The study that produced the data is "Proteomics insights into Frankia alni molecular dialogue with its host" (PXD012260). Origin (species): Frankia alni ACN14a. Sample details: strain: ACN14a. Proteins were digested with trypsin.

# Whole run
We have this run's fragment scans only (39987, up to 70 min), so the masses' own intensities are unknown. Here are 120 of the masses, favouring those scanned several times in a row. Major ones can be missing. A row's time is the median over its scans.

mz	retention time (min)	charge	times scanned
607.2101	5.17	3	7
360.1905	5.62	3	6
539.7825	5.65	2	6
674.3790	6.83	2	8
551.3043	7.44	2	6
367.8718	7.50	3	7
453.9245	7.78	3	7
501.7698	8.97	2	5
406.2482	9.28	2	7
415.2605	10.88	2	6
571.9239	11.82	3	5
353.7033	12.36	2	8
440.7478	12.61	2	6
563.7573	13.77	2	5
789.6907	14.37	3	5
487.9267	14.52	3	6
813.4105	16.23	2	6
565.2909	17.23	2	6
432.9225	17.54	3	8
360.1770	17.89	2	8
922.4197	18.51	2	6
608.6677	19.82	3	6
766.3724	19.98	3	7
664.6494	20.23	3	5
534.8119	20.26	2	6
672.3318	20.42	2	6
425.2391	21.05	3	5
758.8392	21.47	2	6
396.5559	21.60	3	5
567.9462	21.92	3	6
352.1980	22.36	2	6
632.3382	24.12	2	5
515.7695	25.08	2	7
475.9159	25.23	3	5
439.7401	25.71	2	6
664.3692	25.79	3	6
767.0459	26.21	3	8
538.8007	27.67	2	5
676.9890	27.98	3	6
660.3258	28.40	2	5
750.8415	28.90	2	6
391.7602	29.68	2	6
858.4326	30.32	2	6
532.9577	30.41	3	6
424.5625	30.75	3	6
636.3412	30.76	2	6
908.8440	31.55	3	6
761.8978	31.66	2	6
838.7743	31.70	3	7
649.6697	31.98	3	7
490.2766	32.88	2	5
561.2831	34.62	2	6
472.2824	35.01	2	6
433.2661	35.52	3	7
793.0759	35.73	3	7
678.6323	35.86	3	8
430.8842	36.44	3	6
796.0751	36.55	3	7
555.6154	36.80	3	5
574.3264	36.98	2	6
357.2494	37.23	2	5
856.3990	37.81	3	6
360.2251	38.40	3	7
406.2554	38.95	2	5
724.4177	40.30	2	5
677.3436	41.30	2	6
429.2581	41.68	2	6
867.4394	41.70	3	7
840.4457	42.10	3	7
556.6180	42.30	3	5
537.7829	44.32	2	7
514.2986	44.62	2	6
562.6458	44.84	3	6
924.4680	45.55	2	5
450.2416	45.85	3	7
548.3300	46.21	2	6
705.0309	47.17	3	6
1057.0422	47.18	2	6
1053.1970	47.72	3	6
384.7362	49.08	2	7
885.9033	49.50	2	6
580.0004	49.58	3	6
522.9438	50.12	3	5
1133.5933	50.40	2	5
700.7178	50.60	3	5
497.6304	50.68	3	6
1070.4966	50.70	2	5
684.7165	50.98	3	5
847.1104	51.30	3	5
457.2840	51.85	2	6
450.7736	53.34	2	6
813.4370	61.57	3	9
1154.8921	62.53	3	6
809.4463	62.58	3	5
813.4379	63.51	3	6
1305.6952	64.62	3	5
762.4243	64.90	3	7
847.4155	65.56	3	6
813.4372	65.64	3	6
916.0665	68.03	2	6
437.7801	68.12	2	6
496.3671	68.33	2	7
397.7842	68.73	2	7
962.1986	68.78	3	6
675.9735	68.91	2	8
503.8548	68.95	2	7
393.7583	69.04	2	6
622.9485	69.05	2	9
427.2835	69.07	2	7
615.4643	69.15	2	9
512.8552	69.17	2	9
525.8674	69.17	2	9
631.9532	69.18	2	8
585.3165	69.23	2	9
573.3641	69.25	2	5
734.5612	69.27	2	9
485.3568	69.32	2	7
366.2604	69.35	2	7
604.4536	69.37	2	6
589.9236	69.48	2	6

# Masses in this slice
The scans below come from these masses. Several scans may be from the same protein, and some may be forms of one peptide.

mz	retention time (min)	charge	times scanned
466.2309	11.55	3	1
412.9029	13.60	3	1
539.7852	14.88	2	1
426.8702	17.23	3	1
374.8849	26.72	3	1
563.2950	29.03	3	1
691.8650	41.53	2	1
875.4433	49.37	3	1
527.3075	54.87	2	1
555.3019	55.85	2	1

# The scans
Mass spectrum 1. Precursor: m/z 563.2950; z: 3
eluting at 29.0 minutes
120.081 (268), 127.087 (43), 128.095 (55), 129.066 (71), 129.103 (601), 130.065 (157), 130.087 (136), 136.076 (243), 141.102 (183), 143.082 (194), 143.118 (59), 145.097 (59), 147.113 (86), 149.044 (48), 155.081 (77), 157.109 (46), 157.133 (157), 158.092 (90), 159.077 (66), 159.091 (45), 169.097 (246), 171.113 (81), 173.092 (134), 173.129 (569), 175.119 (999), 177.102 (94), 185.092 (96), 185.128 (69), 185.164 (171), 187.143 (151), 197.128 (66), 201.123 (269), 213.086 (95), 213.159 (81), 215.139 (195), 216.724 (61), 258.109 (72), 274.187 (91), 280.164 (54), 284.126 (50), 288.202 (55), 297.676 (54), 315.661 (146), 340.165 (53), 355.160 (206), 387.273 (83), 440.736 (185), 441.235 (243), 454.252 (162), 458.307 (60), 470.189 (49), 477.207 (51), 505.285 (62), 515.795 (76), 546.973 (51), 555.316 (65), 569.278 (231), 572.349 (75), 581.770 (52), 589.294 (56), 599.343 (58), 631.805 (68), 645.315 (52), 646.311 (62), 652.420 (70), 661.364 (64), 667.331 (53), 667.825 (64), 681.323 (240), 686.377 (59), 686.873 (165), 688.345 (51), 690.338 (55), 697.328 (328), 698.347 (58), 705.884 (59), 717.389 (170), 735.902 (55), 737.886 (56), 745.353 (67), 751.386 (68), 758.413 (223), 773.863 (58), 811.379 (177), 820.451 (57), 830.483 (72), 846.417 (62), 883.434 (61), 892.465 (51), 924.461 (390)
Candidates:
1. KTLVFTDSVQDAAHR (70%)
2. anything else (30%)
Annotation:
- 175.119: y1
- 454.252: y4
- 569.278: y5
- 697.328: y6
- 883.434: y8
- 892.465: b8
- 157.109: y1-H2O
- 158.092: y1-NH3
- 340.165: y6-H2O 2+
- 572.349: b5-NH3
- 258.109: internal-DAA
- 120.081: immonium F

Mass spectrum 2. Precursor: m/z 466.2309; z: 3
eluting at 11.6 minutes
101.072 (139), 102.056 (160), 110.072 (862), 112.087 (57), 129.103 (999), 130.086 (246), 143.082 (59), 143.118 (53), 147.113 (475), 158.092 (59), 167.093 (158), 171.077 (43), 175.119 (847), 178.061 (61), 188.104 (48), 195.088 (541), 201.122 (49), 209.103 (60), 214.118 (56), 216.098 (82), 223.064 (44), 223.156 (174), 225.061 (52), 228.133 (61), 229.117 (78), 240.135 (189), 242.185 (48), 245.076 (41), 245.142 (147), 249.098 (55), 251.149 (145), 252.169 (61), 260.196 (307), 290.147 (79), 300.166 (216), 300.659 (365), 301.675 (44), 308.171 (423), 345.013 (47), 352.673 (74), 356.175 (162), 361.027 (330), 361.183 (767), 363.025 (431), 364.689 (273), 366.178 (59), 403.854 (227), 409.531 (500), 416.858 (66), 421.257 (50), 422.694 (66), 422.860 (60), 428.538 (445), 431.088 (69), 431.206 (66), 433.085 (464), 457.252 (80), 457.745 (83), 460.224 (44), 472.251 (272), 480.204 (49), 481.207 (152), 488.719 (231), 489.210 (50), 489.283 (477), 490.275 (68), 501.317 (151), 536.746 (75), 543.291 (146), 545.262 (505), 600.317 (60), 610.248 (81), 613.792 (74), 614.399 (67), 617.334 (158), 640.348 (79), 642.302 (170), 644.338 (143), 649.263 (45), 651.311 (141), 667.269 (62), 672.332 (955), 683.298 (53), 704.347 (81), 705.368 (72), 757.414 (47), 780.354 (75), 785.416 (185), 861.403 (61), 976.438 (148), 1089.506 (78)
Candidates:
1. LGHLDDEQKADR (99%)
Annotation:
- 175.119: y1
- 290.147: y2
- 361.183: y3
- 489.283: y4
- 245.142: y4 2+
- 617.334: y5
- 861.403: y7
- 431.206: y7 2+
- 976.438: y8
- 488.719: y8 2+
- 1089.506: y9
- 545.262: y9 2+
- 613.792: y10 2+
- 409.531: y10 3+
- 642.302: y11 2+
- 428.538: y11 3+
- 308.171: b3
- 421.257: b4
- 651.311: b6
- 780.354: b7
- 158.092: y1-NH3
- 472.251: y4-NH3
- 600.317: y5-NH3
- 300.166: y5-H2O 2+
- 300.659: y5-NH3 2+
- 364.689: y6-H2O 2+
- 422.694: y7-NH3 2+
- 480.204: y8-NH3 2+
- 536.746: y9-NH3 2+
- 143.118: a2
- 460.224: parent-H2O 3+
- 167.093: internal-GH-CO
- 195.088: internal-GH
- 201.122: internal-LD-CO
- 223.156: internal-HL-CO
- 229.117: internal-LD
- 245.076: internal-DE
- 251.149: internal-HL
- 366.178: internal-HLD
- 481.207: internal-HLDD
- 101.072: immonium Q
- 102.056: immonium E
- 110.072: immonium H
- 112.087: immonium R-NH3

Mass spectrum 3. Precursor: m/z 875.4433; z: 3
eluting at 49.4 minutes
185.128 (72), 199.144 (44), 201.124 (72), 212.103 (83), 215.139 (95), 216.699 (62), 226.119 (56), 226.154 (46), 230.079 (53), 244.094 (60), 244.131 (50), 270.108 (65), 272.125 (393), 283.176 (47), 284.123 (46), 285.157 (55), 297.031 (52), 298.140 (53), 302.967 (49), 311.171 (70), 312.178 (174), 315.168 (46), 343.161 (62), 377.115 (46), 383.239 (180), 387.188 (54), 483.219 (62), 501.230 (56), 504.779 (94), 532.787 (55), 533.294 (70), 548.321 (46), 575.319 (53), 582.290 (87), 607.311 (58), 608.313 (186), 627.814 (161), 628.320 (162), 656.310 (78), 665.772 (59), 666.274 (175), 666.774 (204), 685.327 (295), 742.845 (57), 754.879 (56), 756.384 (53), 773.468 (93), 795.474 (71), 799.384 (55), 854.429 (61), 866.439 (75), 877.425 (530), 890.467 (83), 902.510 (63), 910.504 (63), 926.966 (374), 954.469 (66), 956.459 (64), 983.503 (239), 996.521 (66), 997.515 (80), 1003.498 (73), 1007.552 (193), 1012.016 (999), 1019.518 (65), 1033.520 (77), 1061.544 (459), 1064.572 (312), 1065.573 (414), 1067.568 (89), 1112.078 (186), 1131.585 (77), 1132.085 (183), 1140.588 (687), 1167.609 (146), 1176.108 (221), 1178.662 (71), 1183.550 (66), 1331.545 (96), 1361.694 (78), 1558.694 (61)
Candidates:
1. GDVAGTVGLVGVLDDRDEVVGGTEHR picked at isotope +2 (99%)
Annotation:
- 312.178: y2
- 656.310: y6
- 983.503: y9
- 627.814: y11 2+
- 685.327: y12 2+
- 742.845: y13 2+
- 799.384: y14 2+
- 877.425: y16 2+
- 926.966: y17 2+
- 1012.016: y19 2+
- 1061.544: y20 2+
- 1112.078: y21 2+
- 1140.588: y22 2+
- 1176.108: y23 2+
- 272.125: b3
- 343.161: b4
- 501.230: b6
- 1131.585: y22-H2O 2+
- 1132.085: y22-NH3 2+
- 1167.609: y23-NH3 2+
- 483.219: b6-H2O
- 582.290: b7-H2O
- 1007.552: b12-H2O
- 1003.498: b21-H2O 2+
- 244.131: a3
- 315.168: a4
- 199.144: internal-VV
- 201.124: internal-TV
- 628.320: y11 2+ M+1

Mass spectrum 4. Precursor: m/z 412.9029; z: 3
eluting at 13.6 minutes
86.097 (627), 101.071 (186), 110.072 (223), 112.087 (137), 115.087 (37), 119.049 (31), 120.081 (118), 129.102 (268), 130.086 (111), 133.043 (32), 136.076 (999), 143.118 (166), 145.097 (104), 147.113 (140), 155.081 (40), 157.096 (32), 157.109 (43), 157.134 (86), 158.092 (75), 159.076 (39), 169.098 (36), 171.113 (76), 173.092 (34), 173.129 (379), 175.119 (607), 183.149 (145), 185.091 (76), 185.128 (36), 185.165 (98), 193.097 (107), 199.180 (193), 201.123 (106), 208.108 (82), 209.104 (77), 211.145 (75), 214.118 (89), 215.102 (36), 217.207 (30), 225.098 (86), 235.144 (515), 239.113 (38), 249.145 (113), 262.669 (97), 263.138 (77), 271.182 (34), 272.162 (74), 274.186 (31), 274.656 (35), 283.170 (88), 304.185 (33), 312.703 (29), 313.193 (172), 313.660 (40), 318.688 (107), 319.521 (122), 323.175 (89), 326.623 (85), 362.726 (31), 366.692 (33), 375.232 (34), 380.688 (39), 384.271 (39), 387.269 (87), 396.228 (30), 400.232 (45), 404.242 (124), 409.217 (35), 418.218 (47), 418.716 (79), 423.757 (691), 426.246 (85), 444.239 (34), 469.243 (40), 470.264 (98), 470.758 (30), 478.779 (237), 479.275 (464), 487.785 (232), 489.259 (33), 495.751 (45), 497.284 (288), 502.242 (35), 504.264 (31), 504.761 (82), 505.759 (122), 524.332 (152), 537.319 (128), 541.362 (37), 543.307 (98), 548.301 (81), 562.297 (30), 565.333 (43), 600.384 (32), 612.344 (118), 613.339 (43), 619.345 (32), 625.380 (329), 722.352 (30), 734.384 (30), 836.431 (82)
Candidates:
1. YVQPIAPHRR (99%)
Annotation:
- 175.119: y1
- 565.333: y4
- 283.170: y4 2+
- 318.688: y5 2+
- 375.232: y6 2+
- 423.757: y7 2+
- 487.785: y8 2+
- 537.319: y9 2+
- 263.138: b2
- 157.109: y1-H2O
- 158.092: y1-NH3
- 548.301: y4-NH3
- 274.656: y4-NH3 2+
- 619.345: y5-NH3
- 479.275: y8-NH3 2+
- 235.144: a2
- 157.134: internal-IA-CO
- 169.098: internal-AP
- 183.149: internal-PI-CO
- 185.128: internal-IA
- 211.145: internal-PI
- 86.097: immonium L/I
- 101.071: immonium Q
- 110.072: immonium H
- 112.087: immonium R-NH3
- 136.076: immonium Y

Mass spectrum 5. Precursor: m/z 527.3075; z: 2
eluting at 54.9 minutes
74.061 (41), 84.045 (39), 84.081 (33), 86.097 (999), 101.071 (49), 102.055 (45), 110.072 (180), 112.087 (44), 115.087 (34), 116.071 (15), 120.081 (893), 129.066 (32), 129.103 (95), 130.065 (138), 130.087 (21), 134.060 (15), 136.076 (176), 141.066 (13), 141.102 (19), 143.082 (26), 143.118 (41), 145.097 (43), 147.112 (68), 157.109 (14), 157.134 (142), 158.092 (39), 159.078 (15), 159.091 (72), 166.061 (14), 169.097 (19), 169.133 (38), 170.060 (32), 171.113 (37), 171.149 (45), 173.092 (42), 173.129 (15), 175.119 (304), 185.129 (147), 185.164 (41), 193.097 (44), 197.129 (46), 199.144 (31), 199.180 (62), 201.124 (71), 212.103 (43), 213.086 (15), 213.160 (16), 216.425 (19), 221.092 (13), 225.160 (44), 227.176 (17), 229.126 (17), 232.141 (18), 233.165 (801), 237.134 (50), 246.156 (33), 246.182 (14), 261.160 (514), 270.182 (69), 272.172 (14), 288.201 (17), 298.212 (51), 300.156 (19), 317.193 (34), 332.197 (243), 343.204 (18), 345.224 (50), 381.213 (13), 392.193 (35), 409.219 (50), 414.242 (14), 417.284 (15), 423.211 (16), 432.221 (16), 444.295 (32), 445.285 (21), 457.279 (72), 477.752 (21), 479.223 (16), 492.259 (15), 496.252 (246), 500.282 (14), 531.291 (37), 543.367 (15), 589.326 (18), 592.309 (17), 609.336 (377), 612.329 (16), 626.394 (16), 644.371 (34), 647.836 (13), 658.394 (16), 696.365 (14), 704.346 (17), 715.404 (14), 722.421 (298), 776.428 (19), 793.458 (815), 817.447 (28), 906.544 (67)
Candidates:
1. FLALLSYAR (99%)
Annotation:
- 175.119: y1
- 246.156: y2
- 409.219: y3
- 496.252: y4
- 609.336: y5
- 722.421: y6
- 793.458: y7
- 906.544: y8
- 261.160: b2
- 332.197: b3
- 445.285: b4
- 157.109: y1-H2O
- 158.092: y1-NH3
- 392.193: y3-NH3
- 479.223: y4-NH3
- 592.309: y5-NH3
- 776.428: y7-NH3
- 233.165: a2
- 417.284: a4
- 157.134: internal-LA-CO
- 173.129: internal-LS-CO
- 185.129: internal-LA
- 199.180: internal-LL-CO
- 201.124: internal-LS
- 227.176: internal-LL
- 298.212: internal-LAL
- 86.097: immonium L/I
- 112.087: immonium R-NH3
- 120.081: immonium F
- 136.076: immonium Y

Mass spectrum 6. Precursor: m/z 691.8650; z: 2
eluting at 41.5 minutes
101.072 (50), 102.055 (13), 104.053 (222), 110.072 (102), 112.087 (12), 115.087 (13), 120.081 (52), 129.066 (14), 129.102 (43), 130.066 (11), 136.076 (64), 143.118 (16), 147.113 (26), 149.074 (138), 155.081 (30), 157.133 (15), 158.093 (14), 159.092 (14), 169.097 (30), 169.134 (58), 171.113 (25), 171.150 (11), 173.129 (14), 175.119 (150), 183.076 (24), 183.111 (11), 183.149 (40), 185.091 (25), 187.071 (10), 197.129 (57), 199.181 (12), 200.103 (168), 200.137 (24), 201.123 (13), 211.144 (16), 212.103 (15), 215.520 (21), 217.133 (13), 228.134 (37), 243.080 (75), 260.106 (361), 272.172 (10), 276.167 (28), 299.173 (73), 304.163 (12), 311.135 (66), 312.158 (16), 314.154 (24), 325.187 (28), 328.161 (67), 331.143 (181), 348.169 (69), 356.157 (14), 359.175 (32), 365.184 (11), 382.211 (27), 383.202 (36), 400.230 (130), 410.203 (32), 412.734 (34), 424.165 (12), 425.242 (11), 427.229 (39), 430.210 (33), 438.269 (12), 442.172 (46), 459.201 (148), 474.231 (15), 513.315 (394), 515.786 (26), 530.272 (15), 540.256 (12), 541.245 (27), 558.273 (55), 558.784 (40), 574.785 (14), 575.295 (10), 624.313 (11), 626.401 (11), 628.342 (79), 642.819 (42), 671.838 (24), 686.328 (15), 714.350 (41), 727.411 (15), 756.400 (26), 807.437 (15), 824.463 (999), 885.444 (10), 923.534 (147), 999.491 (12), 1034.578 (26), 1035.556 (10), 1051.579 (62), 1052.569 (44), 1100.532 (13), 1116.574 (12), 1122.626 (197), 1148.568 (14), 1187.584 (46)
Candidates:
1. MQAQVPVDLPAGR picked at isotope +1 (99%)
Annotation:
- 175.119: y1
- 400.230: y4
- 513.315: y5
- 628.342: y6
- 727.411: y7
- 824.463: y8
- 412.734: y8 2+
- 923.534: y9
- 1122.626: y11
- 260.106: b2
- 331.143: b3
- 459.201: b4
- 558.273: b5
- 158.093: y1-NH3
- 383.202: y4-NH3
- 807.437: y8-NH3
- 243.080: b2-NH3
- 442.172: b4-NH3
- 540.256: b5-H2O
- 541.245: b5-NH3
- 530.272: a5
- 129.066: internal-AG
- 169.097: internal-PA
- 169.134: internal-VP-CO
- 183.149: internal-LP-CO
- 197.129: internal-VP
- 200.103: internal-QA
- 200.137: internal-QV-CO
- 211.144: internal-LP
- 228.134: internal-QV
- 299.173: internal-AQV
- 312.158: internal-PVD
- 325.187: internal-QVP
- 328.161: internal-QAQ
- 425.242: internal-PVDL
- 427.229: internal-QAQV
- 101.072: immonium Q
- 104.053: immonium M
- 112.087: immonium R-NH3

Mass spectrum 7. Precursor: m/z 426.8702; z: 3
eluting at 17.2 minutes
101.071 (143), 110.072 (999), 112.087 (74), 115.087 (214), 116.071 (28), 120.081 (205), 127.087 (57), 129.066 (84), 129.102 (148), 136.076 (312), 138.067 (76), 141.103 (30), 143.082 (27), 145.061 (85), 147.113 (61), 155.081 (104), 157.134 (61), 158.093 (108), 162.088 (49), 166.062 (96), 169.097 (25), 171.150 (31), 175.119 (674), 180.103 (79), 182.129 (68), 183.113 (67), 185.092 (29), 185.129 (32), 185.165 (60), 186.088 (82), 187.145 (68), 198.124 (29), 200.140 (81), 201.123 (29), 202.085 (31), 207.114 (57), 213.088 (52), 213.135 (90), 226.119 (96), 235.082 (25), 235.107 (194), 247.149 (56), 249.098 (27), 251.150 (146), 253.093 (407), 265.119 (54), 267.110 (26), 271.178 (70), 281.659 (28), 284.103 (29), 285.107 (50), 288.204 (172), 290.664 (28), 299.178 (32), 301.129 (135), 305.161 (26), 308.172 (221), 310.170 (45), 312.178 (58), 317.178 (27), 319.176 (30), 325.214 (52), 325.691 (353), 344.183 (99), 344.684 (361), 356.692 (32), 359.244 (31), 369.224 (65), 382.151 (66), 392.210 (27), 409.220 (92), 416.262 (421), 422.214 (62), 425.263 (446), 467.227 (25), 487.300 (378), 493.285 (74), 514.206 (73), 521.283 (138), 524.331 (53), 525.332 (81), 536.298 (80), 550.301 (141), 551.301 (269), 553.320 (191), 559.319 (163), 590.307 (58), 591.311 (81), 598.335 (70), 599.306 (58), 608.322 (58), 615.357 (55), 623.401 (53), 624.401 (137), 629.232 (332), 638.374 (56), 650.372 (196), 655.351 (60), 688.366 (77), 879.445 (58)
Candidates:
1. HDFGGDPQHLR (99%)
Annotation:
- 175.119: y1
- 288.204: y2
- 425.263: y3
- 213.135: y3 2+
- 553.320: y4
- 650.372: y5
- 325.691: y5 2+
- 879.445: y8
- 253.093: b2
- 514.206: b5
- 629.232: b6
- 158.093: y1-NH3
- 271.178: y2-NH3
- 536.298: y4-NH3
- 317.178: y5-NH3 2+
- 235.082: b2-H2O
- 382.151: b3-H2O
- 101.071: immonium Q
- 110.072: immonium H
- 112.087: immonium R-NH3
- 120.081: immonium F
Probable second peptide in the scan: LHGGGVSGQAGALR/3 at m/z 427.23, with b2 251.150, b3 308.172, y4 416.262, b5 422.214, y5 487.300, b6 521.283, y6 615.357

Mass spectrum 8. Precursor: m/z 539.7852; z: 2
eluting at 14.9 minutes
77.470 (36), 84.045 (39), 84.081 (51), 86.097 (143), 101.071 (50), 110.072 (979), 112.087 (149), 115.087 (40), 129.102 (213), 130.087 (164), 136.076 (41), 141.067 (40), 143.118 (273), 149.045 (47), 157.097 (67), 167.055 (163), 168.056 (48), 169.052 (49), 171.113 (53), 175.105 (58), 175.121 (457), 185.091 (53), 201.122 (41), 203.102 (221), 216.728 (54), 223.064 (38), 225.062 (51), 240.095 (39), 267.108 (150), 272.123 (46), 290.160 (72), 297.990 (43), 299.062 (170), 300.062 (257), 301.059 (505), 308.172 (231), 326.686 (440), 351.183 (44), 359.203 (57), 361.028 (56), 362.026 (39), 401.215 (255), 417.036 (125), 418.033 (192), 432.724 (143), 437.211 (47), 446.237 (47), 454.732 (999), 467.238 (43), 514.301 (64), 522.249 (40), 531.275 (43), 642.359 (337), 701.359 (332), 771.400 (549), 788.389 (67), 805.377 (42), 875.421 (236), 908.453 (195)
Candidates:
1. AVHEQLPER (99%)
Annotation:
- 175.121: y1
- 401.215: y3
- 514.301: y4
- 642.359: y5
- 771.400: y6
- 908.453: y7
- 454.732: y7 2+
- 171.113: b2
- 308.172: b3
- 437.211: b4
- 290.160: b3-H2O
- 143.118: a2
- 531.275: parent-NH3 2+
- 267.108: internal-HE
- 84.045: immonium E-H2O
- 86.097: immonium L/I
- 101.071: immonium Q
- 110.072: immonium H
- 112.087: immonium R-NH3

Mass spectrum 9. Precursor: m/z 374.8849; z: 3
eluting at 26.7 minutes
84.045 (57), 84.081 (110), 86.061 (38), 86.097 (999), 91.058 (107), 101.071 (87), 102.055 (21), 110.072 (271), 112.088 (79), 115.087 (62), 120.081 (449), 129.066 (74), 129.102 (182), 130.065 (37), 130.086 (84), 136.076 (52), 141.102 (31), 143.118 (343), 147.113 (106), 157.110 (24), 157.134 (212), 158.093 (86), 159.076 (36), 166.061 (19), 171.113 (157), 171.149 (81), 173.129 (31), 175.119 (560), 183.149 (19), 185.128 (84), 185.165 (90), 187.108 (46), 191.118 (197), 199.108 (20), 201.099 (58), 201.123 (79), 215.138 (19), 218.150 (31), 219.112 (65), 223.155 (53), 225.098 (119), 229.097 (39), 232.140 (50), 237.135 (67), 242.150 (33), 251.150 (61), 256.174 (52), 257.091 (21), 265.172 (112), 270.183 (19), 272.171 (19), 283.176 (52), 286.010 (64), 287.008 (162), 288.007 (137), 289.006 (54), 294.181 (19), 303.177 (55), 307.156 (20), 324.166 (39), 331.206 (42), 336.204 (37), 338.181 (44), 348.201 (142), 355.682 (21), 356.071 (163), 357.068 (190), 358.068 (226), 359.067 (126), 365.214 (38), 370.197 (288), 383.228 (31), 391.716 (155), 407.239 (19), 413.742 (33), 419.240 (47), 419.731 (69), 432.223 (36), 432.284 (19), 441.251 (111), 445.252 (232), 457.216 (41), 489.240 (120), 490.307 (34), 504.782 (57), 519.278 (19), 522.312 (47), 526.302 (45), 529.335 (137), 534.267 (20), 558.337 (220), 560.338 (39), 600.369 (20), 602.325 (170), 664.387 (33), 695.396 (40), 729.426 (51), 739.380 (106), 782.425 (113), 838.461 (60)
Candidates:
1. AGLVSHLAAAGR (99%)
Annotation:
- 175.119: y1
- 232.140: y2
- 303.177: y3
- 445.252: y5
- 558.337: y6
- 695.396: y7
- 348.201: y7 2+
- 782.425: y8
- 391.716: y8 2+
- 441.251: y9 2+
- 526.302: y11 2+
- 129.066: b2
- 242.150: b3
- 157.110: y1-H2O
- 158.093: y1-NH3
- 101.071: a2
- 270.183: internal-GLV
- 324.166: internal-VSH
- 338.181: internal-SHL
- 86.097: immonium L/I
- 110.072: immonium H
- 112.088: immonium R-NH3

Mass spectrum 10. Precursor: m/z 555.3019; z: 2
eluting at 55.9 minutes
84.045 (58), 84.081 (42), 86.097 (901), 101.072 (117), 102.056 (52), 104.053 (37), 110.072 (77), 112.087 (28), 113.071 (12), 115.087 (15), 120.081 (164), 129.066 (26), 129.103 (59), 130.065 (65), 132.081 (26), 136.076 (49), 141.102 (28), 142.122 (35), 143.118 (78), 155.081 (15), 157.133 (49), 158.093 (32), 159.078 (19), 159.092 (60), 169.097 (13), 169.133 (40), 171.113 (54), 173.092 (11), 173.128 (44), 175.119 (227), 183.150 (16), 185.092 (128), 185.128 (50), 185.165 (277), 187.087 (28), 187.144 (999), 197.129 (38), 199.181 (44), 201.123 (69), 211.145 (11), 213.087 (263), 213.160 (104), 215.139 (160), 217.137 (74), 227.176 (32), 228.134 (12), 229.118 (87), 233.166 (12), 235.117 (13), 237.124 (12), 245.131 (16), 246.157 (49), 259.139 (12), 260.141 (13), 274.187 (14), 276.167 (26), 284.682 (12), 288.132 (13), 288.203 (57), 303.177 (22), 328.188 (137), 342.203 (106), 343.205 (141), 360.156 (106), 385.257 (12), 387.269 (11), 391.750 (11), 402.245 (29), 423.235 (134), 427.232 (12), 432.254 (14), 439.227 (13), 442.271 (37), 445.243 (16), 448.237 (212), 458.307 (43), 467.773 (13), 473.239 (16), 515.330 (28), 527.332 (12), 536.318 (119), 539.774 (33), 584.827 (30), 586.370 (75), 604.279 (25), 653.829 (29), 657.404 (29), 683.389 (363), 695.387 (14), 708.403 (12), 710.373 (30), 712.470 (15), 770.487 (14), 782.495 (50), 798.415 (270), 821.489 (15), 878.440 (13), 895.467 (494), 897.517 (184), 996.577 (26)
Candidates:
1. TIPDFLFTR (99%)
Annotation:
- 175.119: y1
- 276.167: y2
- 423.235: y3
- 536.318: y4
- 683.389: y5
- 798.415: y6
- 895.467: y7
- 448.237: y7 2+
- 215.139: b2
- 158.093: y1-NH3
- 259.139: y2-NH3
- 878.440: y7-NH3
- 439.227: y7-H2O 2+
- 197.129: b2-H2O
- 187.144: a2
- 183.150: internal-IP-CO
- 185.092: internal-PD-CO
- 211.145: internal-IP
- 213.087: internal-PD
- 360.156: internal-PDF
- 473.239: internal-IPDF
- 86.097: immonium L/I
- 112.087: immonium R-NH3
- 120.081: immonium F

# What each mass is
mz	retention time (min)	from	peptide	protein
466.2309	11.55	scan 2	LGHLDDEQKADR	Helicase (Q0RC74)
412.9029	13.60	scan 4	YVQPIAPHRR	Helicase (Q0RC74)
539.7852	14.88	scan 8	AVHEQLPER	Helicase (Q0RC74)
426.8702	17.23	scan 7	HDFGGDPQHLR	Helicase (Q0RC74)
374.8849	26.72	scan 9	AGLVSHLAAAGR	Helicase (Q0RC74)
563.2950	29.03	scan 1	KTLVFTDSVQDAAHR (uncertain)	Helicase (Q0RC74), if the peptide is right
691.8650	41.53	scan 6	MQAQVPVDLPAGR picked at isotope +1	Helicase (Q0RC74)
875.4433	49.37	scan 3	GDVAGTVGLVGVLDDRDEVVGGTEHR picked at isotope +2	Helicase (Q0RC74)
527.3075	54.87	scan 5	FLALLSYAR	Helicase (Q0RC74)
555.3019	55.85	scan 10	TIPDFLFTR	Helicase (Q0RC74)

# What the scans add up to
- Scans 2, 3, 4, 5, 6, 7, 8, 9 and 10: 9 peptides of Helicase (FRAAL6330, Q0RC74). These scans cover residues 445-453, 765-773, 942-951, 1226-1237, 1551-1561, 1727-1748, 1885-1896 and 1946-1971 of its 2144 residues. Scan 1 may belong here too.